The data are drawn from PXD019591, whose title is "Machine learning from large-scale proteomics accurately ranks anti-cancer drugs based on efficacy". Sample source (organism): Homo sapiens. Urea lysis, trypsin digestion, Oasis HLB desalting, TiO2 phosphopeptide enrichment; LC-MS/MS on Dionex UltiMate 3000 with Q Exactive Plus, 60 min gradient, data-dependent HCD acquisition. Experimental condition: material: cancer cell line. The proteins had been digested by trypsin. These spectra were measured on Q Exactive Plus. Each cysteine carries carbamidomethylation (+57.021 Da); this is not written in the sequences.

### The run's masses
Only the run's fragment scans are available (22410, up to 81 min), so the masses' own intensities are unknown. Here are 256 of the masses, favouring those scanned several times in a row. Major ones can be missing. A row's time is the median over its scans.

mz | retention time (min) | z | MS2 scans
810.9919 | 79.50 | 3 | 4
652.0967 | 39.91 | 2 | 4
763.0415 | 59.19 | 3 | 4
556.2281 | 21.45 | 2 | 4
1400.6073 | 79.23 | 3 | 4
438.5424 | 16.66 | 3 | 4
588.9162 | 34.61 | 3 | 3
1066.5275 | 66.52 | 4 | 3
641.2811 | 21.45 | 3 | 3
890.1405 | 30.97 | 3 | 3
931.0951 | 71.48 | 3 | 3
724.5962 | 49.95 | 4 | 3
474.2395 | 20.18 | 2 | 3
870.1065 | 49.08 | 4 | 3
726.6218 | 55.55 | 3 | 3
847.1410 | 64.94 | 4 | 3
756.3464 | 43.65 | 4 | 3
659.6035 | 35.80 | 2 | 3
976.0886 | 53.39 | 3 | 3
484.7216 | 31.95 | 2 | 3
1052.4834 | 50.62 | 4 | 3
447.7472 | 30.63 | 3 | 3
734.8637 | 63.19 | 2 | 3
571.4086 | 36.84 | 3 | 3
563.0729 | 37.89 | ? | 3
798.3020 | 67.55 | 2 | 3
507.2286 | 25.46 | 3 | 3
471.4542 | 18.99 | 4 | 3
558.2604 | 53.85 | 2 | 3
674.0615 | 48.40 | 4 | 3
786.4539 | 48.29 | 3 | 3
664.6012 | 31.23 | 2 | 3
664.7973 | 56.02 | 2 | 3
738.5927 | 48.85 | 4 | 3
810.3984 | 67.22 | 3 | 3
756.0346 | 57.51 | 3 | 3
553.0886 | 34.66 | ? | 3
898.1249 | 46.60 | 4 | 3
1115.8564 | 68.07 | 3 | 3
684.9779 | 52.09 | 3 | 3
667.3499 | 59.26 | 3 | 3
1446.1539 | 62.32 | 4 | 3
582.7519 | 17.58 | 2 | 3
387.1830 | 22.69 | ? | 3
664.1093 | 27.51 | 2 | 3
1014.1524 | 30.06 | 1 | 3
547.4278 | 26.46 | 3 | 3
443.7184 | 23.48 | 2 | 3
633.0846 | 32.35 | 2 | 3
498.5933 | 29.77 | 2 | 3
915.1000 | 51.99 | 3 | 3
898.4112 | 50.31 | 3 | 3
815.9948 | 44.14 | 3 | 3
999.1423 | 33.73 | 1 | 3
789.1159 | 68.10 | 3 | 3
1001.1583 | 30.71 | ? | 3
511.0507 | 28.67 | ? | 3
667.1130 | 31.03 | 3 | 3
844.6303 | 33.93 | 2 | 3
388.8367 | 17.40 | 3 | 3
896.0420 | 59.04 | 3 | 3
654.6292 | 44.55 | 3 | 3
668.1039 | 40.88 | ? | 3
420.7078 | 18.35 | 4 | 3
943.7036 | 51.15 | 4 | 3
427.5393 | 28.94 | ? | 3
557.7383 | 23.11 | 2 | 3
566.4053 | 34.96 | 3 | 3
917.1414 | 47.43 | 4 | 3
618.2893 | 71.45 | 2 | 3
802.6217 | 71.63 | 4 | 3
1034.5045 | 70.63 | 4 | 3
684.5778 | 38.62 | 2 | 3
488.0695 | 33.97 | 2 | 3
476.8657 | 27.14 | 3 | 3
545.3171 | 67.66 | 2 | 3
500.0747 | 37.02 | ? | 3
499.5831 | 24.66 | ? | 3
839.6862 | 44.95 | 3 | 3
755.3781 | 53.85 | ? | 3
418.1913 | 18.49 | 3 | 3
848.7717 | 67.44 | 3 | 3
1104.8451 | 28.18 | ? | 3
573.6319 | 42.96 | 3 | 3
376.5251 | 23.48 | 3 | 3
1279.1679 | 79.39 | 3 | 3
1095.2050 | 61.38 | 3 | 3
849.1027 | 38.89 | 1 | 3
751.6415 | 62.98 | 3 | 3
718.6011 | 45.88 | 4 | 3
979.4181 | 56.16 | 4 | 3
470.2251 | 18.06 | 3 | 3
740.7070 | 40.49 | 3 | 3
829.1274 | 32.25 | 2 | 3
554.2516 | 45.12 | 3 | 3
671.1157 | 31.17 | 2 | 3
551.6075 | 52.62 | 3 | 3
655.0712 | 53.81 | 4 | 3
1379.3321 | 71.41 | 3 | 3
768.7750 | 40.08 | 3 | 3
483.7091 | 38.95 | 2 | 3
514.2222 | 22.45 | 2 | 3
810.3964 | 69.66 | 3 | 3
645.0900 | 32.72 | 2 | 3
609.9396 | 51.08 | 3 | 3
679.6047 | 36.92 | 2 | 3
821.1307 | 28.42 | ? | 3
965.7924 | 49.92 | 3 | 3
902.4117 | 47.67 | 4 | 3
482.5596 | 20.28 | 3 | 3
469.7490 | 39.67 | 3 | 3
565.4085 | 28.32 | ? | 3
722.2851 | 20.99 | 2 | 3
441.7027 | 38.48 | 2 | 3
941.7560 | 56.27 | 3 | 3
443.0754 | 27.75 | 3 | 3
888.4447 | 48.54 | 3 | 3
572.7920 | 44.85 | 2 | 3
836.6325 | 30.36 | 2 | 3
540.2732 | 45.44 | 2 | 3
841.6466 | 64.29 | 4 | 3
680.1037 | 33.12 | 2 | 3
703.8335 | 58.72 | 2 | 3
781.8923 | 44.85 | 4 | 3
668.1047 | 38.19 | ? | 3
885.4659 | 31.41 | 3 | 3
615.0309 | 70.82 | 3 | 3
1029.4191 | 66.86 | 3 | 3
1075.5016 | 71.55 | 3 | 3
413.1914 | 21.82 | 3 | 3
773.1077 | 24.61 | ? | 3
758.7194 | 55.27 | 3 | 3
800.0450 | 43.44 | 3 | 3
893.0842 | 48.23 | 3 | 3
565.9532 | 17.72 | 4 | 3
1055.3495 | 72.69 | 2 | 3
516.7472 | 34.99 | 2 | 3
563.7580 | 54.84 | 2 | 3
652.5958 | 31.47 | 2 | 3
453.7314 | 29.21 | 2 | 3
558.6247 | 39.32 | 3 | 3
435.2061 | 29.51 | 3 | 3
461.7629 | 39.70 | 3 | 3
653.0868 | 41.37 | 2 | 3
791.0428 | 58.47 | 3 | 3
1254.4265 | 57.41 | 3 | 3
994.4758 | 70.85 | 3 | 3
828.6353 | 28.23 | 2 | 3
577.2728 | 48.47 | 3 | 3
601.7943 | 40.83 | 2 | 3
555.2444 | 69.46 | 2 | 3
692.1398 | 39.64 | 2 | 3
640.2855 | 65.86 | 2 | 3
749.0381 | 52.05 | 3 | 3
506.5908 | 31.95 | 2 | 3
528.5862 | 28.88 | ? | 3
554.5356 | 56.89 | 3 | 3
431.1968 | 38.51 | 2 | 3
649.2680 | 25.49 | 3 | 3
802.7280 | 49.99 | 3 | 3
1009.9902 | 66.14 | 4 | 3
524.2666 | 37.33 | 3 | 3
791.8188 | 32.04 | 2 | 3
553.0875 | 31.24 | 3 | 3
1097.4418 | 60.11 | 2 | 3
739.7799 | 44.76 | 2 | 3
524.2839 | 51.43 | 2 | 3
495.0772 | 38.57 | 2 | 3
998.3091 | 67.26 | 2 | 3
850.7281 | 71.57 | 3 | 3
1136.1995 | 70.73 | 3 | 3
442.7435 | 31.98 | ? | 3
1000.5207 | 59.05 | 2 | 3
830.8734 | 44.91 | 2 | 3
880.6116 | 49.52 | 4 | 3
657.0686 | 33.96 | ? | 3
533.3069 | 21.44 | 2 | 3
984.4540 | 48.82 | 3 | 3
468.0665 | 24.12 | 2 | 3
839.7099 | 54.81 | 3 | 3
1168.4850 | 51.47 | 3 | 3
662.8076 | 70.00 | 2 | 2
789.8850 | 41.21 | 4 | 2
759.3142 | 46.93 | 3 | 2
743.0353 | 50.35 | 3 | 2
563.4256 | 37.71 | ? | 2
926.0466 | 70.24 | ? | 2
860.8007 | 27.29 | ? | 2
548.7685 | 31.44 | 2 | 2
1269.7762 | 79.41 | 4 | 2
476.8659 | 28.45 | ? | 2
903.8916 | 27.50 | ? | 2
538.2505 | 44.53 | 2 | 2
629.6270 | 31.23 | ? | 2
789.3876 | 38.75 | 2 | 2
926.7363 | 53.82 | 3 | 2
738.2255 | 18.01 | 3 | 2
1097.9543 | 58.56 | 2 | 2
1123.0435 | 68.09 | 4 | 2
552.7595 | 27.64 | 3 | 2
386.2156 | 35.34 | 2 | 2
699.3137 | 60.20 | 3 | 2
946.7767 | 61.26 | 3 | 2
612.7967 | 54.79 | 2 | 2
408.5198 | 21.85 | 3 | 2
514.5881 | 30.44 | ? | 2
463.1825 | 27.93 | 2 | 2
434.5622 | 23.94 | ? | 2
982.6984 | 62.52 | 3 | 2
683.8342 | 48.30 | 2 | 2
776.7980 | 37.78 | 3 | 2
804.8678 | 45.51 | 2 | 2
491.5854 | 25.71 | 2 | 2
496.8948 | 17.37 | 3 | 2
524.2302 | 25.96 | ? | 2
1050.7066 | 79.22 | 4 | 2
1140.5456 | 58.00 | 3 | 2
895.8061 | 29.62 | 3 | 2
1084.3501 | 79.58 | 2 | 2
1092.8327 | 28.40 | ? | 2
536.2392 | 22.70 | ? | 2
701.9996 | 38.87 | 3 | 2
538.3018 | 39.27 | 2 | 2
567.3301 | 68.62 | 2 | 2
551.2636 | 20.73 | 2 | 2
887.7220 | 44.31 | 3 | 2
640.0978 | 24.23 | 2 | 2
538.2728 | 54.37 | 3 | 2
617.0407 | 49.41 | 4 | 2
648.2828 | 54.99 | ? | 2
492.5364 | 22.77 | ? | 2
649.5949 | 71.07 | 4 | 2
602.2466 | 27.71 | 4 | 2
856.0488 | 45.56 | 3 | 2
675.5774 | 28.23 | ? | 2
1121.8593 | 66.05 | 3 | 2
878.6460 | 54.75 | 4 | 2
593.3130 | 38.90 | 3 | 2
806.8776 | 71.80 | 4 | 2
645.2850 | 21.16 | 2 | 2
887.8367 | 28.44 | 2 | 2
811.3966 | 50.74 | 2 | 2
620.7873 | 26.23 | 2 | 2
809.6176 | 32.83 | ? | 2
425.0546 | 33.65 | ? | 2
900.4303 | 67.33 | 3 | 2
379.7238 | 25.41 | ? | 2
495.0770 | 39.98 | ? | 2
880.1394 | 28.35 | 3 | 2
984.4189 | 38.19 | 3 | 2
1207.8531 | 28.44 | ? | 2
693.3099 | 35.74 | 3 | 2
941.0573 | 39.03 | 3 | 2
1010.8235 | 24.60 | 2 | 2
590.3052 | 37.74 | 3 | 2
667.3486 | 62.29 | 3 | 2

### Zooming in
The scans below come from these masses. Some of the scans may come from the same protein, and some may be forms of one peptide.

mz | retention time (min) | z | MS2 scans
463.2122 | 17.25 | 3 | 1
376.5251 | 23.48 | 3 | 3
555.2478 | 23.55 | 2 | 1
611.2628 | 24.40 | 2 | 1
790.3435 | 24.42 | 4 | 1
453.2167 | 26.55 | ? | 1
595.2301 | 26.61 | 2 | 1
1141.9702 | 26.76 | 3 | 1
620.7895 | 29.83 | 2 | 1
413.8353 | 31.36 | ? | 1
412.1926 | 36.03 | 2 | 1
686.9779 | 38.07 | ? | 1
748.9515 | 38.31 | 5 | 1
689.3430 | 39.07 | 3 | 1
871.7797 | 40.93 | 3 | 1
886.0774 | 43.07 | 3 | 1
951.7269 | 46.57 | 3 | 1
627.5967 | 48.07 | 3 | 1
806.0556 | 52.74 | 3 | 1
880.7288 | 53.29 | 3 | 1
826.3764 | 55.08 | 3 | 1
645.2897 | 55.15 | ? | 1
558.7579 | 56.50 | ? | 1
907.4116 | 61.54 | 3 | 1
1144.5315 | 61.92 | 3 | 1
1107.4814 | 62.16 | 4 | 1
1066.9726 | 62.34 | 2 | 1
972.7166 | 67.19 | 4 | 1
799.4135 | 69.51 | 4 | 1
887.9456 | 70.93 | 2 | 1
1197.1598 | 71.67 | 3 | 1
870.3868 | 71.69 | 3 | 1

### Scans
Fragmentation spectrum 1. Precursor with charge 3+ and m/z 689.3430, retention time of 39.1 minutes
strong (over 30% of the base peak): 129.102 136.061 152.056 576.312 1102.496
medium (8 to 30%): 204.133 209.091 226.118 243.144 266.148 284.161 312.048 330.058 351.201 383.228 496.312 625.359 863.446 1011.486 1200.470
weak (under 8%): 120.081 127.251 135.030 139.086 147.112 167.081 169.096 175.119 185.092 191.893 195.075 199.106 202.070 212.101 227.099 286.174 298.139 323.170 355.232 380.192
Annotation:
| m/z | ion |
|---|---|
| 120.081 | immonium F |
| 129.102 | y1-H2O |
| 147.112 | y1 |
| 204.133 | y2 |
| 226.118 | b2-NH3 |
| 243.144 | b2 |
| 266.148 | internal PSV-H2O |
| 284.161 | internal PSV |
| 286.174 | internal SVV |
| 298.139 | internal PEA |
| 323.170 | b3-NH3 |
| 351.201 | y3 |
| 383.228 | internal PSVV |
| 496.312 | internal PSVVI |
| 576.312 | y5 |
| 625.359 | b6 |
| 863.446 | y16-H3PO4++ |
| 1102.496 | y10-H3PO4 |
| 1200.470 | y10 |
Suggested sequence: KNPSVVIKPEACS[+79.9663]PQFGK
How sure: 90%
Protein: ATR-interacting protein (ATRIP, Q8WXE1)

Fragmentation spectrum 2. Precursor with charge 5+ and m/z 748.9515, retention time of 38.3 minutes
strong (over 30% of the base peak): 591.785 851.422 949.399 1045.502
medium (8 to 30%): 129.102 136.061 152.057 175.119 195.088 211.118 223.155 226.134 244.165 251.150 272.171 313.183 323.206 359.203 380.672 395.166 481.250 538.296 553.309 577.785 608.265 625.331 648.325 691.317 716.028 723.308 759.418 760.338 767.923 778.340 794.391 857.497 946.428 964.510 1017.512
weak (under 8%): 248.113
Annotation:
| m/z | ion |
|---|---|
| 175.119 | y1 |
| 211.118 | b2-NH3 |
| 272.171 | y2 |
| 323.206 | internal PPK |
| 359.203 | y3 |
| 481.250 | b5-H3PO4 |
| 553.309 | y5 |
| 759.418 | y15-NH3++ |
| 767.923 | y15++ |
| 794.391 | b15-H3PO4++ |
| 851.422 | y16++ |
| 857.497 | y8-H2O |
Suggested sequence: ARPSS[+79.9663]PSTSWHRPASPCPS[+79.9663]PGPGHTLPPKPPSPR
How sure: 30%
Also possible: ARPS[+79.9663]SPSTSWHRPASPCPS[+79.9663]PGPGHTLPPKPPSPR (10%); ARPSSPSTSWHRPAS[+79.9663]PCPS[+79.9663]PGPGHTLPPKPPSPR (5%)
The fragments leave the site open.
Protein: MAP7 domain-containing protein 1 (MAP7D1, Q3KQU3), if the peptide is right

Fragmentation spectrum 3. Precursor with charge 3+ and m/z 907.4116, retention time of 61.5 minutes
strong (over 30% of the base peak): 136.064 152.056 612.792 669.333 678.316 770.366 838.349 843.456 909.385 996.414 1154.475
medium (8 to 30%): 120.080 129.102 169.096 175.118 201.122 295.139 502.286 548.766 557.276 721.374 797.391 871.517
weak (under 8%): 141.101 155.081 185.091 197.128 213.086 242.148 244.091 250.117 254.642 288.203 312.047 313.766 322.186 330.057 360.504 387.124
Annotation:
| m/z | ion |
|---|---|
| 120.080 | immonium F |
| 175.118 | y1 |
| 201.122 | internal SL |
| 242.148 | internal QL |
| 669.333 | b6 |
| 678.316 | y5 |
| 797.391 | b7 |
| 838.349 | y6 |
| 909.385 | y7 |
| 996.414 | y8 |
| 1154.475 | y10 |
Suggested sequence: SSLHLMQTS[+79.9663]FQLLSASACPEYNR
How sure: 60%
Also possible: SSLHLMQT[+79.9663]SFQLLSASACPEYNR (25%)
The fragments leave the site open.
Protein: TATA element modulatory factor (TMF1, P82094)

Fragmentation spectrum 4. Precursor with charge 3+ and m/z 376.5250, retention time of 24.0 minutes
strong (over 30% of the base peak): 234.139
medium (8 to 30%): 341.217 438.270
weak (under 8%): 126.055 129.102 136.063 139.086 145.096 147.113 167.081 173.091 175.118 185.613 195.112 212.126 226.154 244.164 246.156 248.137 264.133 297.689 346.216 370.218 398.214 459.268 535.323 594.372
Annotation:
| m/z | ion |
|---|---|
| 129.102 | y1-H2O |
| 147.113 | y1 |
| 226.154 | y2-H2O |
| 244.164 | y2 |
| 248.137 | b5-H3PO4++ |
| 341.217 | y3 |
| 398.214 | b4-H3PO4 |
| 438.270 | y4 |
| 535.323 | y5 |
Suggested sequence: RTAS[+79.9663]PPPPPK
How sure: 95%
Also possible: RT[+79.9663]ASPPPPPK (5%)
The fragments leave the site open.
Protein: Serine/arginine repetitive matrix protein 1 (SRRM1, Q8IYB3)

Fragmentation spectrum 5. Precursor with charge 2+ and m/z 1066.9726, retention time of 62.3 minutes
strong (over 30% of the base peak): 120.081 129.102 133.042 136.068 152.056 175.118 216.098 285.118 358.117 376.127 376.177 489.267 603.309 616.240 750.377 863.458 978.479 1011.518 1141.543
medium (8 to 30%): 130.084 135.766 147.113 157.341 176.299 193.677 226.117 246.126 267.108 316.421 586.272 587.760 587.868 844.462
Annotation:
| m/z | ion |
|---|---|
| 120.081 | immonium F |
| 129.102 | y1-H2O |
| 130.084 | y1-NH3 |
| 133.042 | immonium C(cam) |
| 147.113 | y1 |
| 216.098 | b2 |
| 358.117 | b3-H2O |
| 376.127 | b3 |
| 376.177 | y3 |
| 489.267 | y4 |
| 586.272 | y5-NH3 |
| 603.309 | y5 |
| 616.240 | b6-NH3 |
| 750.377 | y6 |
| 863.458 | y7 |
| 978.479 | y8 |
| 1141.543 | y9 |
Suggested sequence: NTCLGSNNMYDIFNLNDK
How sure: 99%
Protein: Adhesion G protein-coupled receptor G3 (ADGRG3, Q86Y34)

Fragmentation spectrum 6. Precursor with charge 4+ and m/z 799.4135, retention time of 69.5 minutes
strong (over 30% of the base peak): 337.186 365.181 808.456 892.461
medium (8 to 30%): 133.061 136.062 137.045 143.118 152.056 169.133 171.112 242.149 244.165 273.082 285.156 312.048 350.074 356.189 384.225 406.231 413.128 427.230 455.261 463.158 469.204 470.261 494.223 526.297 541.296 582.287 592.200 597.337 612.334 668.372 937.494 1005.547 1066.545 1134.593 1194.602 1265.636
Annotation:
| m/z | ion |
|---|---|
| 143.118 | a2 |
| 171.112 | b2 |
| 242.149 | b3 |
| 244.165 | y2 |
| 285.156 | internal AAAA |
| 384.225 | b5 |
| 455.261 | b6 |
| 470.261 | y4 |
| 526.297 | b7 |
| 541.296 | y5 |
| 597.337 | b8 |
| 612.334 | y6 |
| 668.372 | b9 |
| 808.456 | y8 |
| 937.494 | y9 |
| 1066.545 | y10 |
| 1194.602 | y11 |
| 1265.636 | y12 |
Suggested sequence: AVAAAAAAAVT[+79.9663]PAAIAAATTTLAQEEPVAAPEPK
How sure: 75%
Also possible: AVAAAAAAAVTPAAIAAAT[+79.9663]TTLAQEEPVAAPEPK (5%)
The fragments leave the site open.
Protein: Serine/arginine repetitive matrix protein 1 (SRRM1, Q8IYB3), if the peptide is right

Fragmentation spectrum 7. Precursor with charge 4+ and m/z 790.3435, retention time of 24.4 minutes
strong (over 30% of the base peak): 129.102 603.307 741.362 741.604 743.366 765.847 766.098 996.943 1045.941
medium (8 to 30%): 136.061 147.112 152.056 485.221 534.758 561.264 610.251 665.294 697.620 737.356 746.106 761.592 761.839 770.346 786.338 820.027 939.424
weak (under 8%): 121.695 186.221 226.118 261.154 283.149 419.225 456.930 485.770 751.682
Annotation:
| m/z | ion |
|---|---|
| 129.102 | y1-H2O |
| 147.112 | y1 |
| 261.154 | y2 |
| 283.149 | b3-H3PO4 |
| 419.225 | y4 |
| 485.221 | y9++ |
| 485.770 | y10-H3PO4++ |
| 534.758 | y10++ |
| 561.264 | b10-H3PO4++ |
| 603.307 | y6 |
| 610.251 | b10++ |
| 697.620 | b19+++ |
| 737.356 | b14-H3PO4++ |
| 743.366 | y8-H3PO4 |
| 765.847 | prec-H3PO4++++ |
| 766.098 | prec-H3PO4++++ 13C |
| 786.338 | b14++ |
| 939.424 | b18-H3PO4++ |
| 996.943 | b19-H3PO4++ |
| 1045.941 | b19++ |
Suggested sequence: RGS[+79.9663]QNSSEHRPPASSTSEDVKAS[+79.9663]PSSANK
How sure: 40%
Also possible: RGSQNS[+79.9663]SEHRPPASSTSEDVKAS[+79.9663]PSSANK (25%); RGSQNSS[+79.9663]EHRPPASSTSEDVKAS[+79.9663]PSSANK (20%)
The fragments leave the site open.
Protein: Zinc finger protein 609 (ZNF609, O15014)

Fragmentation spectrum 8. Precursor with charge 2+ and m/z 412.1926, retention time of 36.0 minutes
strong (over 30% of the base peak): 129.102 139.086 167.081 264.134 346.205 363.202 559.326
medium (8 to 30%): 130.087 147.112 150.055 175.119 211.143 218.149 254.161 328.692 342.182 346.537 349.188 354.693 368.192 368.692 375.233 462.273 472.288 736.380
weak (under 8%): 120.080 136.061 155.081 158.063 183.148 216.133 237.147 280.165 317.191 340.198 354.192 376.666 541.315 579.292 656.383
Annotation:
| m/z | ion |
|---|---|
| 129.102 | y1-H2O |
| 130.087 | y1-NH3 |
| 147.112 | y1 |
| 167.081 | b2-H3PO4 |
| 183.148 | internal PL-CO |
| 211.143 | internal PL |
| 218.149 | y2 |
| 264.134 | b3-H3PO4 |
| 280.165 | y5++ |
| 328.692 | y6++ |
| 342.182 | internal PLM |
| 349.188 | y3 |
| 363.202 | prec-H3PO4++ |
| 462.273 | y4 |
| 559.326 | y5 |
| 579.292 | b6-H3PO4 |
| 656.383 | y6 |
Suggested sequence: S[+79.9663]PPLMAK
How sure: 99%
Protein: DENN domain-containing protein 4C (DENND4C, Q5VZ89)

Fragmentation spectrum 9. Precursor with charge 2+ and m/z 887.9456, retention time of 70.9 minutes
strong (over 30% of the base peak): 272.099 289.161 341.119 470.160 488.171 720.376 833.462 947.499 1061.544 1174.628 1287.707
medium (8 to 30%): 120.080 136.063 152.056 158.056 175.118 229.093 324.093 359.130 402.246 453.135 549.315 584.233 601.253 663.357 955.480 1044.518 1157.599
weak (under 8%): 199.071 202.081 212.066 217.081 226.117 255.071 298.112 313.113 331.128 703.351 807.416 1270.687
Annotation:
| m/z | ion |
|---|---|
| 120.080 | immonium F |
| 158.056 | b1 |
| 175.118 | y1 |
| 199.071 | internal SE-H2O |
| 202.081 | internal NS |
| 217.081 | internal SE |
| 229.093 | internal NN |
| 255.071 | b2-NH3 |
| 272.099 | b2 |
| 289.161 | y2 |
| 341.119 | b3-H2O |
| 359.130 | b3 |
| 402.246 | y3 |
| 470.160 | b4-H2O |
| 488.171 | b4 |
| 549.315 | y4 |
| 584.233 | b5-NH3 |
| 601.253 | b5 |
| 663.357 | y5 |
| 703.351 | y6-NH3 |
| 720.376 | y6 |
| 833.462 | y7 |
| 947.499 | y8 |
| 1044.518 | y9-NH3 |
| 1061.544 | y9 |
| 1157.599 | y10-NH3 |
| 1174.628 | y10 |
| 1270.687 | y11-NH3 |
| 1287.707 | y11 |
Suggested sequence: [+43.0058]-NNSELLNNLGNFINR
How sure: 90%
Protein: Methionine--tRNA ligase, cytoplasmic (MARS1, P56192)

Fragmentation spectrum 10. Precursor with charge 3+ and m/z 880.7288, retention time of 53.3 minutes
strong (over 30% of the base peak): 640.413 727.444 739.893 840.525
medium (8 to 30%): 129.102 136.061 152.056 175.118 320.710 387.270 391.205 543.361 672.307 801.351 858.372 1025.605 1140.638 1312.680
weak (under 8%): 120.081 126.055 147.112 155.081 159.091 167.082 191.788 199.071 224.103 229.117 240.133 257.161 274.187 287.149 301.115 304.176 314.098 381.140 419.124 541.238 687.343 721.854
Annotation:
| m/z | ion |
|---|---|
| 120.081 | immonium F |
| 155.081 | internal GP |
| 175.118 | y1 |
| 257.161 | y2-NH3 |
| 274.187 | y2 |
| 287.149 | b2-NH3 |
| 301.115 | internal DGQ |
| 304.176 | b2 |
| 320.710 | y6++ |
| 387.270 | y3 |
| 391.205 | b3 |
| 419.124 | internal MGDD |
| 543.361 | y5 |
| 640.413 | y6 |
| 672.307 | b6-H3PO4 |
| 727.444 | y7 |
| 801.351 | b7-H3PO4 |
| 840.525 | y8 |
| 858.372 | b8-H3PO4 |
| 1025.605 | y10 |
| 1140.638 | y11 |
| 1312.680 | y13 |
Suggested sequence: FRSPS[+79.9663]DEGPGSMGDDGQLSPGVLVR
How sure: 65%
Also possible: FRS[+79.9663]PSDEGPGSMGDDGQLSPGVLVR (30%)
The fragments leave the site open.
Protein: Mitogen-activated protein kinase kinase kinase kinase 1 (MAP4K1, Q92918)

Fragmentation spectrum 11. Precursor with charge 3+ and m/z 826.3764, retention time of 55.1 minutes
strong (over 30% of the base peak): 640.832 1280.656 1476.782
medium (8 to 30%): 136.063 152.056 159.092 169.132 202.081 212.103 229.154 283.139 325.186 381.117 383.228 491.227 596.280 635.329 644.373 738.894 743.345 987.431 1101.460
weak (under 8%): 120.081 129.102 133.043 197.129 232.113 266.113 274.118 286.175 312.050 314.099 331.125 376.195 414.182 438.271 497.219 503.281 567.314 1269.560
Annotation:
| m/z | ion |
|---|---|
| 133.043 | immonium C(cam) |
| 169.132 | internal VP-CO |
| 197.129 | internal VP |
| 283.139 | b3-H3PO4 |
| 381.117 | b3 |
| 414.182 | b4-H3PO4 |
| 640.832 | y12++ |
| 644.373 | y6 |
| 738.894 | y14++ |
| 1280.656 | y12 |
| 1476.782 | y14 |
Suggested sequence: S[+79.9663]VNMTECVPVPSSEHVAEIVGR
How sure: 60%
Protein: RNA-binding protein MEX3D (MEX3D, Q86XN8) (or a close relative), if the peptide is right

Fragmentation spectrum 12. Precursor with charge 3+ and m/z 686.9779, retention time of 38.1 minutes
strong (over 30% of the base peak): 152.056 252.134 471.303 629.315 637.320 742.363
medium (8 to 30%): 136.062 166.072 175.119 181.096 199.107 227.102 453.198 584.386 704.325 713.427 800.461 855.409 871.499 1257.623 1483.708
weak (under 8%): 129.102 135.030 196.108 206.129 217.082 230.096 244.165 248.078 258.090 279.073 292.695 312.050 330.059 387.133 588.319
Annotation:
| m/z | ion |
|---|---|
| 175.119 | y1 |
| 181.096 | b2-H3PO4 |
| 199.107 | internal PE-CO |
| 217.082 | internal SE |
| 227.102 | internal PE |
| 230.096 | internal PC-CO |
| 252.134 | b3-H3PO4 |
| 258.090 | internal PC |
| 279.073 | b2 |
| 292.695 | y5++ |
| 387.133 | internal EPC |
| 453.198 | internal PEPE |
| 471.303 | y4 |
| 584.386 | y5 |
| 629.315 | y11++ |
| 704.325 | b7-H3PO4 |
| 713.427 | y6 |
| 742.363 | y13++ |
| 800.461 | y7 |
| 855.409 | y15++ |
| 871.499 | y8 |
| 1257.623 | y11 |
| 1483.708 | y13 |
Suggested sequence: T[+79.9663]PAPEPEPCEASELPAKR
How sure: 99%
Protein: Cip1-interacting zinc finger protein (CIZ1, Q9ULV3)

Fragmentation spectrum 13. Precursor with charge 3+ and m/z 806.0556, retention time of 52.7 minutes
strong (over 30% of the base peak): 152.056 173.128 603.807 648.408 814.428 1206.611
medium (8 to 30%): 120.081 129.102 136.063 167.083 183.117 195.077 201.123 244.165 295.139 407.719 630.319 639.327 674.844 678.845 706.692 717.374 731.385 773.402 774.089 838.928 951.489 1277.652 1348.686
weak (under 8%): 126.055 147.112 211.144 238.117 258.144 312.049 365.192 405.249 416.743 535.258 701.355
Annotation:
| m/z | ion |
|---|---|
| 120.081 | immonium F |
| 129.102 | y1-H2O |
| 147.112 | y1 |
| 173.128 | a2 |
| 201.123 | b2 |
| 258.144 | y2-H2O |
| 407.719 | y8++ |
| 603.807 | y12++ |
| 630.319 | y13-H2O++ |
| 639.327 | y13++ |
| 674.844 | y14++ |
| 717.374 | y7 |
| 731.385 | y15++ |
| 773.402 | prec-H3PO4+++ |
| 814.428 | y8 |
| 838.928 | y17++ |
| 951.489 | y9 |
| 1206.611 | y12 |
| 1277.652 | y13 |
| 1348.686 | y14 |
Suggested sequence: SLFS[+79.9663]PQNTLAAPTGHPPTSGVEK
How sure: 90%
Protein: Regulation of nuclear pre-mRNA domain-containing protein 2 (RPRD2, Q5VT52)

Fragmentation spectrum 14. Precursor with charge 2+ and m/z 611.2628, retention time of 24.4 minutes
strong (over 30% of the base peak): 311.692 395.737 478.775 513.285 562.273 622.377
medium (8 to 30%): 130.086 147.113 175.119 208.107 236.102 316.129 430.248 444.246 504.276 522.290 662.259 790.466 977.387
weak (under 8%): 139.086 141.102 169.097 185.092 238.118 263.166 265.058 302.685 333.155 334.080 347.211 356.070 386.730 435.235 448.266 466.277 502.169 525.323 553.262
Annotation:
| m/z | ion |
|---|---|
| 141.102 | internal PA-CO |
| 169.097 | internal PA |
| 175.119 | y1 |
| 265.058 | b2 |
| 311.692 | y5++ |
| 334.080 | b3-H3PO4 |
| 347.211 | y6++ |
| 395.737 | y7++ |
| 430.248 | y8-H3PO4++ |
| 448.266 | internal PPPR |
| 478.775 | y9-H3PO4++ |
| 502.169 | b5-H3PO4 |
| 525.323 | y4 |
| 562.273 | prec-H3PO4++ |
| 622.377 | y5 |
| 790.466 | y7 |
Suggested sequence: S[+79.9663]PS[+79.9663]PAPPPRR
How sure: 99%
Protein: Serine/arginine repetitive matrix protein 1 (SRRM1, Q8IYB3)

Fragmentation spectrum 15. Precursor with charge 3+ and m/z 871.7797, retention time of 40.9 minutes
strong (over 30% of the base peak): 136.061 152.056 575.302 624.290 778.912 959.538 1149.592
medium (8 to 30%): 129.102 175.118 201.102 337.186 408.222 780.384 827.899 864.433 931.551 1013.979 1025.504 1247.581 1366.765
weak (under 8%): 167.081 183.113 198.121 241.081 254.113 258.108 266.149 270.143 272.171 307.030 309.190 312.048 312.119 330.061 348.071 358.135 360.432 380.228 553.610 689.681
Annotation:
| m/z | ion |
|---|---|
| 175.118 | y1 |
| 266.149 | internal PAP |
| 272.171 | y2 |
| 337.186 | internal PPAA |
| 408.222 | y9++ |
| 575.302 | y13-H3PO4++ |
| 624.290 | y13++ |
| 778.912 | y18-H3PO4++ |
| 827.899 | y18++ |
| 864.433 | b18++ |
| 931.551 | a10 |
| 959.538 | b10 |
| 1025.504 | y22++ |
| 1149.592 | y13-H3PO4 |
| 1247.581 | y13 |
| 1366.765 | b15 |
Suggested sequence: AAPRPAPVAQPPAAAPPS[+79.9663]AVGSSAAAPR
How sure: 60%
Also possible: AAPRPAPVAQPPAAAPPSAVGS[+79.9663]SAAAPR (15%); AAPRPAPVAQPPAAAPPSAVGSS[+79.9663]AAAPR (10%)
The fragments leave the site open.
Protein: Coiled-coil-helix-coiled-coil-helix domain-containing protein 2 (CHCHD2, Q9Y6H1) (or a close relative)

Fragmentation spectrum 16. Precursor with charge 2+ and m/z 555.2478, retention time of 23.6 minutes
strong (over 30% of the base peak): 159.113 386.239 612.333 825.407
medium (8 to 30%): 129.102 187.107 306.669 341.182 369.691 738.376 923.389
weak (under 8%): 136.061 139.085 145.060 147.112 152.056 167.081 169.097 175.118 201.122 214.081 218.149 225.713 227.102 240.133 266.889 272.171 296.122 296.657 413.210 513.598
Annotation:
| m/z | ion |
|---|---|
| 129.102 | y1-H2O |
| 145.060 | internal SG |
| 147.112 | y1 |
| 159.113 | a2 |
| 169.097 | b2-H2O |
| 187.107 | b2 |
| 201.122 | y2-NH3 |
| 218.149 | y2 |
| 227.102 | internal PE |
| 240.133 | internal PAA |
| 306.669 | y6++ |
| 341.182 | y7-H3PO4++ |
| 369.691 | y8-H3PO4++ |
| 386.239 | y4 |
| 413.210 | y9-H3PO4++ |
| 612.333 | y6 |
| 738.376 | y8-H3PO4 |
| 825.407 | y9-H3PO4 |
| 923.389 | y9 |
Suggested sequence: SVSGS[+79.9663]PEPAAK
How sure: 99%
Protein: Serine/arginine repetitive matrix protein 1 (SRRM1, Q8IYB3)

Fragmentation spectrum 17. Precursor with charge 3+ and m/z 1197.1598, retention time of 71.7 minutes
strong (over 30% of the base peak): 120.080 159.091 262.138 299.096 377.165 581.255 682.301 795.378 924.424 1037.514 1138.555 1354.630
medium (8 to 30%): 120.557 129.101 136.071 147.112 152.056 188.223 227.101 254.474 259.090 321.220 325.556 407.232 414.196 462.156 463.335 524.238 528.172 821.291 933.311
Annotation:
| m/z | ion |
|---|---|
| 120.080 | immonium F |
| 129.101 | y1-H2O |
| 147.112 | y1 |
| 159.091 | immonium W |
| 227.101 | internal EP |
| 259.090 | internal EE |
| 262.138 | y2 |
| 299.096 | b3-H3PO4 |
| 377.165 | y3 |
| 414.196 | internal PTSQ |
| 462.156 | b4-H3PO4 |
| 524.238 | y4 |
| 581.255 | y5 |
| 682.301 | y6 |
| 795.378 | y7 |
| 821.291 | b7-H3PO4 |
| 924.424 | y8 |
| 1037.514 | y9 |
| 1138.555 | y10 |
| 1354.630 | y12 |
Suggested sequence: NDS[+79.9663]YTEEEPEWFSAGPTSQSETIELTGFDDK
How sure: 70%
Also possible: NDSYTEEEPEWFS[+79.9663]AGPTSQSETIELTGFDDK (5%); NDSYT[+79.9663]EEEPEWFSAGPTSQSETIELTGFDDK (5%)
The fragments leave the site open.
Protein: Eukaryotic translation initiation factor 4E transporter (EIF4ENIF1, Q9NRA8), if the peptide is right

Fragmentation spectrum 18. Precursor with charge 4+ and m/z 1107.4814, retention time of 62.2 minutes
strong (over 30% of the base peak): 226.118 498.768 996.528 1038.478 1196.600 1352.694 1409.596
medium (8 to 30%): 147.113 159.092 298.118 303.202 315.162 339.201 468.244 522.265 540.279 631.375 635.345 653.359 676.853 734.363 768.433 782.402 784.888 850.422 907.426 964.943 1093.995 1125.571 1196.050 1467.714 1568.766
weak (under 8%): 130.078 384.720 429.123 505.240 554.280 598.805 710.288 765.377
Annotation:
| m/z | ion |
|---|---|
| 147.113 | y1 |
| 159.092 | immonium W |
| 226.118 | internal PQ |
| 303.202 | y3 |
| 315.162 | b3 |
| 339.201 | internal PQI |
| 384.720 | y8++ |
| 468.244 | internal PQIE |
| 498.768 | y10++ |
| 522.265 | b5-H2O |
| 540.279 | b5 |
| 554.280 | y11-H2O++ |
| 598.805 | y12++ |
| 631.375 | y7 |
| 635.345 | b6-H2O |
| 653.359 | b6 |
| 676.853 | y14++ |
| 734.363 | y15++ |
| 765.377 | b7-NH3 |
| 768.433 | y8 |
| 782.402 | b7 |
| 784.888 | y16++ |
| 907.426 | y18++ |
| 964.943 | y19++ |
| 996.528 | y10 |
| 1038.478 | y20++ |
| 1093.995 | y21-NH3++ |
| 1125.571 | y11 |
| 1196.600 | y12 |
| 1352.694 | y14 |
| 1409.596 | y38+++ |
| 1467.714 | y15 |
| 1568.766 | y16 |
Suggested sequence: LSNPQIEWQNSTIDS[+79.9663]EDGEQFDNMTDGVAEPMHGSLAGVK
How sure: 70%
Also possible: LSNPQIEWQNS[+79.9663]TIDSEDGEQFDNMTDGVAEPMHGSLAGVK (15%); LSNPQIEWQNST[+79.9663]IDSEDGEQFDNMTDGVAEPMHGSLAGVK (5%)
The fragments leave the site open.
Protein: Activity-dependent neuroprotector homeobox protein (ADNP, Q9H2P0)

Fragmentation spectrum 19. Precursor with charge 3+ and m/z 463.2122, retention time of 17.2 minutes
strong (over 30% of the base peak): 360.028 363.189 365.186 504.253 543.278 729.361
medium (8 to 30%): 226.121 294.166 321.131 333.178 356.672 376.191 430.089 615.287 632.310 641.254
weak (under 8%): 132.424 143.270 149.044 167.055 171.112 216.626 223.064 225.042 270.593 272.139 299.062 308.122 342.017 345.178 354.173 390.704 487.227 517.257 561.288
Annotation:
| m/z | ion |
|---|---|
| 272.139 | y2-NH3 |
| 294.166 | b2 |
| 321.131 | b5-H2O++ |
| 354.173 | internal PQQ |
| 356.672 | y6-NH3++ |
| 363.189 | b3-H3PO4 |
| 365.186 | y6++ |
| 376.191 | y3 |
| 487.227 | y4-NH3 |
| 504.253 | y4 |
| 561.288 | b5-H3PO4 |
| 615.287 | y5-NH3 |
| 632.310 | y5 |
| 641.254 | b5-H2O |
| 729.361 | y6 |
Suggested sequence: RHS[+79.9663]PTPQQSNR
How sure: 98%
Protein: Serine/arginine repetitive matrix protein 1 (SRRM1, Q8IYB3)

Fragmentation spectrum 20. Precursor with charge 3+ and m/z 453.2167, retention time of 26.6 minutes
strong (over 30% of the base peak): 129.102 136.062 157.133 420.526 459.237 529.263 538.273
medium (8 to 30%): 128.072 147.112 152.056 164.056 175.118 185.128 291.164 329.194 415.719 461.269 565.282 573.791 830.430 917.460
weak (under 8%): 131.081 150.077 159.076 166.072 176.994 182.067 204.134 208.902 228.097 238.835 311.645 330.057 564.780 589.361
Annotation:
| m/z | ion |
|---|---|
| 129.102 | y1-H2O |
| 131.081 | internal GT-CO |
| 147.112 | y1 |
| 157.133 | a2 |
| 159.076 | internal GT |
| 185.128 | b2 |
| 204.134 | y2 |
| 291.164 | y3 |
| 415.719 | y9-H3PO4++ |
| 459.237 | y10-H3PO4++ |
| 461.269 | y5 |
| 538.273 | y12-H3PO4++ |
| 573.791 | y13-H3PO4++ |
| 589.361 | y6 |
| 830.430 | y9-H3PO4 |
| 917.460 | y10-H3PO4 |
Suggested sequence: LAGTSGS[+79.9663]DKGLSGK
How sure: 98%
Protein: Thymocyte nuclear protein 1 (THYN1, Q9P016)

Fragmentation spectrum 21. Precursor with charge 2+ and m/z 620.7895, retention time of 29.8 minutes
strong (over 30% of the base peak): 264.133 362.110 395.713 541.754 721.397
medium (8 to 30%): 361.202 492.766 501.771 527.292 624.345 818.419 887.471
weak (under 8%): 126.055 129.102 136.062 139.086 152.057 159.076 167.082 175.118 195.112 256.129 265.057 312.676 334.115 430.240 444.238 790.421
Annotation:
| m/z | ion |
|---|---|
| 159.076 | b2 |
| 175.118 | y1 |
| 195.112 | internal PP |
| 256.129 | b3 |
| 265.057 | internal PS[+79.9663] |
| 312.676 | y6++ |
| 361.202 | y7++ |
| 362.110 | internal PPS[+79.9663] |
| 395.713 | y8-H3PO4++ |
| 430.240 | y4 |
| 444.238 | y9-H3PO4++ |
| 492.766 | y10-H3PO4++ |
| 527.292 | y5 |
| 541.754 | y10++ |
| 624.345 | y6 |
| 721.397 | y7 |
| 790.421 | y8-H3PO4 |
| 887.471 | y9-H3PO4 |
Suggested sequence: SAPPS[+79.9663]PPPPGTR
How sure: 99%
Protein: G-protein-signaling modulator 3 (GPSM3, Q9Y4H4)

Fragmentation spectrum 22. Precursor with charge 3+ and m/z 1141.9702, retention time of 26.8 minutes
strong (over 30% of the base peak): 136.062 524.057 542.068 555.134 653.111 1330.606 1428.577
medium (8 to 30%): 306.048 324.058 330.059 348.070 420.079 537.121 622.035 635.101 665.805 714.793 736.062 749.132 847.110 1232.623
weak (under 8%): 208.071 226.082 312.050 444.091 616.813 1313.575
Annotation: -
Suggested sequence: unassigned

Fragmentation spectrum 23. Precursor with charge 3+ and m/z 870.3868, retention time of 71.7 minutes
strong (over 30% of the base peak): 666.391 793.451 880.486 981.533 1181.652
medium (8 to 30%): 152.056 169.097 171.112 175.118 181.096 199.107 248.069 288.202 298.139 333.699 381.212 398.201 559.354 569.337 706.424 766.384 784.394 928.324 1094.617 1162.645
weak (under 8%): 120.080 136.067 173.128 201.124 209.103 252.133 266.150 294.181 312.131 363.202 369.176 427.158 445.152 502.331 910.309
Annotation:
| m/z | ion |
|---|---|
| 120.080 | immonium F |
| 171.112 | internal PT-CO |
| 173.128 | internal LS-CO |
| 175.118 | y1 |
| 181.096 | internal PT-H2O |
| 199.107 | internal PT |
| 201.124 | internal LS |
| 248.069 | b2 |
| 288.202 | y2 |
| 445.152 | b4-H2O |
| 502.331 | y4 |
| 559.354 | y5 |
| 706.424 | y6 |
| 793.451 | y7 |
| 880.486 | y8 |
| 981.533 | y9 |
| 1094.617 | y10 |
| 1181.652 | y11 |
Suggested sequence: SCSQNDS[+79.9663]EEPTLSLTSSFGTILR
How sure: 40%
Also possible: SCS[+79.9663]QNDSEEPTLSLTSSFGTILR (35%); SCSQNDSEEPT[+79.9663]LSLTSSFGTILR (15%)
The fragments leave the site open.
Protein: Breast cancer type 2 susceptibility protein (BRCA2, P51587)

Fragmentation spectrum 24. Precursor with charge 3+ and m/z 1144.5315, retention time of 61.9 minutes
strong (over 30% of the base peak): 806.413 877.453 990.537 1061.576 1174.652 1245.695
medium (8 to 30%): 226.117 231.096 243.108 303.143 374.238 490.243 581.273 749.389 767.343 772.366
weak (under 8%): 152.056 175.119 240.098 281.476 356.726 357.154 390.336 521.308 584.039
Annotation:
| m/z | ion |
|---|---|
| 243.108 | internal NQ |
| 303.143 | b2-NH3 |
| 357.154 | internal NQN |
| 374.238 | y3 |
| 490.243 | b4-H2O |
| 521.308 | y4 |
| 749.389 | y6 |
| 806.413 | y7 |
| 877.453 | y8 |
| 990.537 | y9 |
| 1061.576 | y10 |
| 1174.652 | y11 |
| 1245.695 | y12 |
Suggested sequence: YRTSGS[+79.9663]DEEQEGAGAINQNVALAIAGNNFNLK
How sure: 35%
Also possible: YRTS[+79.9663]GSDEEQEGAGAINQNVALAIAGNNFNLK (35%); YRT[+79.9663]SGSDEEQEGAGAINQNVALAIAGNNFNLK (15%); Y[+79.9663]RTSGSDEEQEGAGAINQNVALAIAGNNFNLK (5%)
The fragments leave the site open.
Protein: Dedicator of cytokinesis protein 8 (DOCK8, Q8NF50)

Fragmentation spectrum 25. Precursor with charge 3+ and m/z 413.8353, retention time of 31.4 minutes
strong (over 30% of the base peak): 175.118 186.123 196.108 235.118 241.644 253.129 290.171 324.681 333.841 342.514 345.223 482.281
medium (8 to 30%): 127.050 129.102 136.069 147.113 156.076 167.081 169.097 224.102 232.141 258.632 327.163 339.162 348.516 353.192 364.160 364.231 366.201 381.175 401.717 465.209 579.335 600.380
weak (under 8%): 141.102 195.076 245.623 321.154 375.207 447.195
Annotation:
| m/z | ion |
|---|---|
| 127.050 | b2-H3PO4 |
| 141.102 | internal PA-CO |
| 169.097 | internal PA |
| 175.118 | y1 |
| 224.102 | b3-H3PO4 |
| 232.141 | y2 |
| 235.118 | internal PH |
| 241.644 | y4++ |
| 290.171 | y5++ |
| 324.681 | y6-H3PO4++ |
| 339.162 | y9+++ |
| 345.223 | y3 |
| 375.207 | y7-H3PO4++ |
| 381.175 | prec-H3PO4+++ |
| 482.281 | y4 |
| 579.335 | y5 |
Suggested sequence: GS[+79.9663]PATS[+79.9663]PHLGR
How sure: 90%
Also possible: GS[+79.9663]PAT[+79.9663]SPHLGR (5%)
The fragments leave the site open.
Protein: Ras and Rab interactor 1 (RIN1, Q13671)

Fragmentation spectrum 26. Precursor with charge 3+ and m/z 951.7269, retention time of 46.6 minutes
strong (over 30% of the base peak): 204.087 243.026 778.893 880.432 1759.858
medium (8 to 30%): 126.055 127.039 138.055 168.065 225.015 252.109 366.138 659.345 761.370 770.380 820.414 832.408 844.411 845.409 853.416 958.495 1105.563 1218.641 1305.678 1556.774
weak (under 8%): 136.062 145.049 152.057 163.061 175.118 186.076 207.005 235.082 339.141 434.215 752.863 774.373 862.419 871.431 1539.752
Annotation: -
Suggested sequence: unidentified

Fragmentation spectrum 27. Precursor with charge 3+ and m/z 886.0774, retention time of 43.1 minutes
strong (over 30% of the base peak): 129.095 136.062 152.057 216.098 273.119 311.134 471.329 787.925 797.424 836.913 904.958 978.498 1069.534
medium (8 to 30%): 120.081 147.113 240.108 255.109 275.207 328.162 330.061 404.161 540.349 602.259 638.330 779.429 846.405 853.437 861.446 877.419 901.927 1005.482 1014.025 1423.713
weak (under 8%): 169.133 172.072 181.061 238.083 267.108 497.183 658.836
Annotation:
| m/z | ion |
|---|---|
| 120.081 | immonium F |
| 147.113 | y1 |
| 172.072 | internal NG |
| 216.098 | b2 |
| 255.109 | b3-H2O |
| 273.119 | b3 |
| 275.207 | y2 |
| 404.161 | b4 |
| 471.329 | y4 |
| 540.349 | y5-H3PO4 |
| 638.330 | y5 |
| 797.424 | y14-H3PO4++ |
| 846.405 | y14++ |
| 861.446 | y15-H3PO4++ |
| 877.419 | y7-NH3 |
| 901.927 | y15-NH3++ |
| 904.958 | y16-H3PO4++ |
| 978.498 | y17-H3PO4++ |
| 1005.482 | y8-NH3 |
| 1014.025 | y18-H3PO4++ |
| 1423.713 | y12-H3PO4 |
Suggested sequence: TNGMQAFSQGLNEQQQQQS[+79.9663]PVKK
How sure: 99%
Protein: Uncharacterized protein C8orf88 (C8orf88, P0DMB2)

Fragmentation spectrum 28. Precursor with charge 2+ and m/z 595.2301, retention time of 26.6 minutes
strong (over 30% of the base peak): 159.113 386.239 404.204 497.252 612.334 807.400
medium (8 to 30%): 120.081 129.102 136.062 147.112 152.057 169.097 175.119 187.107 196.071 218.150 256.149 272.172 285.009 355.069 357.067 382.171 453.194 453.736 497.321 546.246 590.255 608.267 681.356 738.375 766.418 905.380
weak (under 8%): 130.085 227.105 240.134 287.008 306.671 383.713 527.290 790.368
Compared with scan 16, the neutral mass is about 79.96 Da heavier. Recurring here: that scan's b2, y1, y2, y4, y6 and y6++.
Annotation:
| m/z | ion |
|---|---|
| 129.102 | y1-H2O |
| 130.085 | y1-NH3 |
| 147.112 | y1 |
| 159.113 | a2 |
| 169.097 | b2-H2O |
| 187.107 | b2 |
| 218.150 | y2 |
| 240.134 | internal PAA |
| 306.671 | y6++ |
| 386.239 | y4 |
| 453.194 | y9-H3PO4++ |
| 546.246 | prec-H3PO4++ |
| 612.334 | y6 |
| 681.356 | y7-H3PO4 |
| 738.375 | y8-H3PO4 |
| 905.380 | y9-H3PO4 |
Suggested sequence: SVS[+79.9663]GS[+79.9663]PEPAAK
How sure: 98%
Protein: Serine/arginine repetitive matrix protein 1 (SRRM1, Q8IYB3)

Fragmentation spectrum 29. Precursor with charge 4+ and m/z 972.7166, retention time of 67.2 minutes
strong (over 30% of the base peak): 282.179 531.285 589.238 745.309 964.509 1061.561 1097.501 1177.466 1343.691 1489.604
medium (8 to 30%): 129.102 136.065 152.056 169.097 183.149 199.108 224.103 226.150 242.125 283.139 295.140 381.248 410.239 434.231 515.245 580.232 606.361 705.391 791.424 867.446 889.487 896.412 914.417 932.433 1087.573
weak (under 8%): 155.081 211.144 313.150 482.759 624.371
Annotation:
| m/z | ion |
|---|---|
| 282.179 | internal PIA |
| 283.139 | y5++ |
| 313.150 | internal APGS |
| 381.248 | internal IGIP |
| 580.232 | y10-H2O++ |
| 589.238 | y10++ |
| 745.309 | y14++ |
| 914.417 | b10-H2O |
| 932.433 | b10 |
| 1097.501 | y22++ |
| 1177.466 | y10 |
| 1489.604 | y14 |
Suggested sequence: ENSGSSSIGIPIAVPTPSPPTIGPAAPGSAPGSQY[+79.9663]GTMTR
How sure: 60%
Protein: a variant or close relative of Abl interactor 1 (ABI1, Q8IZP0), if the peptide is right

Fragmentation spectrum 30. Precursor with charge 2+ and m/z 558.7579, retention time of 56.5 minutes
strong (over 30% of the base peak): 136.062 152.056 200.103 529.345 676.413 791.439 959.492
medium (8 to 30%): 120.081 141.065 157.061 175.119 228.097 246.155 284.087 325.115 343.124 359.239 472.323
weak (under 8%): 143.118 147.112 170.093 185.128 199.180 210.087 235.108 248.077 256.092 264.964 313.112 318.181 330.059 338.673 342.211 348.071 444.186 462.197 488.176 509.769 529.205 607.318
Annotation:
| m/z | ion |
|---|---|
| 120.081 | immonium F |
| 157.061 | b2-H3PO4 |
| 175.119 | y1 |
| 185.128 | internal LA |
| 228.097 | b3-H3PO4 |
| 246.155 | y2 |
| 318.181 | internal FGL |
| 342.211 | y3-NH3 |
| 343.124 | b4-H3PO4 |
| 359.239 | y3 |
| 472.323 | y4 |
| 509.769 | prec-H3PO4++ |
| 529.345 | y5 |
| 676.413 | y6 |
| 791.439 | y7 |
Suggested sequence: SS[+79.9663]ADFGLLAR
How sure: 70%
Also possible: S[+79.9663]SADFGLLAR (30%)
The fragments leave the site open.
Protein: Exocyst complex component 3-like protein 2 (EXOC3L2, Q2M3D2)

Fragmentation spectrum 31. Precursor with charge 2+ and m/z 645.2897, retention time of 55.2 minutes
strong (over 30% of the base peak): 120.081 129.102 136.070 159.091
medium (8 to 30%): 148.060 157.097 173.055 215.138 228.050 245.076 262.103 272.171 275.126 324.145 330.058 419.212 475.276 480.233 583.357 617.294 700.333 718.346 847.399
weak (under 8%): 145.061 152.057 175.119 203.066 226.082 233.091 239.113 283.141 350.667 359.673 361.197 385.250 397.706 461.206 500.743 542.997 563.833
Annotation:
| m/z | ion |
|---|---|
| 175.119 | y1 |
| 215.138 | b2 |
| 272.171 | y2 |
| 461.206 | b4 |
| 700.333 | b6-H3PO4 |
Suggested sequence: LTMDRT[+79.9663]GYPR
How sure: 35%
Also possible: LTMDRTGY[+79.9663]PR (25%)
The fragments leave the site open.
Protein: BPI fold-containing family B member 4 (BPIFB4, P59827), if the peptide is right

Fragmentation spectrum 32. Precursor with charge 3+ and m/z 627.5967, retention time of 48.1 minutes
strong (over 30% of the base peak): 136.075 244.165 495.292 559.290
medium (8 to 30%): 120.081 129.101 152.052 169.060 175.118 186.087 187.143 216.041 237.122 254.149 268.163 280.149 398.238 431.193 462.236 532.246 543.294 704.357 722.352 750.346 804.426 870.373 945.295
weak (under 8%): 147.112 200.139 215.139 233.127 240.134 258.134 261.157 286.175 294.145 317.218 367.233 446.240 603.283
Annotation:
| m/z | ion |
|---|---|
| 129.101 | y1-H2O |
| 136.075 | immonium Y |
| 147.112 | y1 |
| 169.060 | b2-NH3 |
| 186.087 | b2 |
| 187.143 | internal IT-CO |
| 215.139 | internal IT |
| 216.041 | immonium Y(ph) |
| 280.149 | y5++ |
| 294.145 | y2 |
| 398.238 | y4-CH4SO |
| 462.236 | y4 |
| 495.292 | y5-CH4SO |
| 559.290 | y5 |
| 722.352 | y6 |
| 945.295 | b8 |
Suggested sequence: GQESEY[+79.9663]GNITYPPAM[+15.9949]K
How sure: 55%
Also possible: GQES[+79.9663]EYGNITYPPAM[+15.9949]K (30%); GQESEYGNIT[+79.9663]YPPAM[+15.9949]K (5%)
The fragments leave the site open.
Protein: Tyrosine-protein phosphatase non-receptor type 6 (PTPN6, P29350)

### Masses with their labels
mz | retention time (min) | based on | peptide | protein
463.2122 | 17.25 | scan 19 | RHS[+79.9663]PTPQQSNR | SRRM1
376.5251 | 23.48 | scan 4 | RTAS[+79.9663]PPPPPK (site uncertain) | SRRM1
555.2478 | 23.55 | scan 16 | SVSGS[+79.9663]PEPAAK | SRRM1
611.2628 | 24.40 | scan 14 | S[+79.9663]PS[+79.9663]PAPPPRR | SRRM1
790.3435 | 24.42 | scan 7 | RGS[+79.9663]QNSSEHRPPASSTSEDVKAS[+79.9663]PSSANK (site uncertain) | ZNF609
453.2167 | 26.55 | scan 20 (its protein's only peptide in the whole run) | LAGTSGS[+79.9663]DKGLSGK | THYN1 (rests on one peptide)
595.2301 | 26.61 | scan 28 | SVS[+79.9663]GS[+79.9663]PEPAAK | SRRM1
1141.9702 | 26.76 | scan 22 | not assigned | -
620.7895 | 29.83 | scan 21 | SAPPS[+79.9663]PPPPGTR | GPSM3
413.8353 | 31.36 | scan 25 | GS[+79.9663]PATS[+79.9663]PHLGR (site uncertain) | RIN1
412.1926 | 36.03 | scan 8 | S[+79.9663]PPLMAK | DENND4C
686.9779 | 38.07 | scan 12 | T[+79.9663]PAPEPEPCEASELPAKR | CIZ1
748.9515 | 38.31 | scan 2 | ARPSS[+79.9663]PSTSWHRPASPCPS[+79.9663]PGPGHTLPPKPPSPR (only a guess) | MAP7D1, if the peptide is right
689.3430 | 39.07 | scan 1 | KNPSVVIKPEACS[+79.9663]PQFGK | ATRIP
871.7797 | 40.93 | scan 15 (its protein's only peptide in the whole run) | AAPRPAPVAQPPAAAPPS[+79.9663]AVGSSAAAPR (site uncertain) | CHCHD2 (or a close relative) (rests on one peptide)
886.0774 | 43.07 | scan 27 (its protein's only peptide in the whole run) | TNGMQAFSQGLNEQQQQQS[+79.9663]PVKK | C8orf88 (rests on one peptide)
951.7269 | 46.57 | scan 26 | not assigned | -
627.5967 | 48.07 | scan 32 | GQESEY[+79.9663]GNITYPPAM[+15.9949]K (site uncertain) | PTPN6
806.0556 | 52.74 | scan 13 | SLFS[+79.9663]PQNTLAAPTGHPPTSGVEK | RPRD2
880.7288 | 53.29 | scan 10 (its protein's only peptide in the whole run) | FRSPS[+79.9663]DEGPGSMGDDGQLSPGVLVR (site uncertain) | MAP4K1 (rests on one peptide)
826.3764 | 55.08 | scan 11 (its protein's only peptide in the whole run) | S[+79.9663]VNMTECVPVPSSEHVAEIVGR (uncertain) | MEX3D (or a close relative), if the peptide is right (rests on one peptide)
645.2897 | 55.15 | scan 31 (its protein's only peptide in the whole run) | LTMDRT[+79.9663]GYPR (only a guess) | BPIFB4, if the peptide is right (rests on one peptide)
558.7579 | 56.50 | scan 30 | SS[+79.9663]ADFGLLAR (site uncertain) | EXOC3L2
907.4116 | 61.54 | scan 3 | SSLHLMQTS[+79.9663]FQLLSASACPEYNR (site uncertain) | TMF1
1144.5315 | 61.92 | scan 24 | YRTSGS[+79.9663]DEEQEGAGAINQNVALAIAGNNFNLK (site uncertain) | DOCK8
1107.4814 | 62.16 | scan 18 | LSNPQIEWQNSTIDS[+79.9663]EDGEQFDNMTDGVAEPMHGSLAGVK (site uncertain) | ADNP
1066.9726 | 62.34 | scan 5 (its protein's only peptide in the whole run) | NTCLGSNNMYDIFNLNDK | ADGRG3 (rests on one peptide)
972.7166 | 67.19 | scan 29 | ENSGSSSIGIPIAVPTPSPPTIGPAAPGSAPGSQY[+79.9663]GTMTR (uncertain) | a variant or close relative of ABI1, if the peptide is right
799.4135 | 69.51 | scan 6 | AVAAAAAAAVT[+79.9663]PAAIAAATTTLAQEEPVAAPEPK (uncertain) | SRRM1, if the peptide is right
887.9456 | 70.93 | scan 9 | [+43.0058]-NNSELLNNLGNFINR | MARS1
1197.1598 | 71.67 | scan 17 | NDS[+79.9663]YTEEEPEWFSAGPTSQSETIELTGFDDK (uncertain) | EIF4ENIF1, if the peptide is right
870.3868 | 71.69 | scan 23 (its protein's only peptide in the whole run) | SCSQNDS[+79.9663]EEPTLSLTSSFGTILR (site uncertain) | BRCA2 (rests on one peptide)

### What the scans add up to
- Scans 4, 14, 16, 19 and 28: 4 peptides of Serine/arginine repetitive matrix protein 1 (SRRM1, Q8IYB3). These scans cover residues 412-422, 560-569, 613-622 and 752-762 of its 904 residues. Scan 6 may belong here too.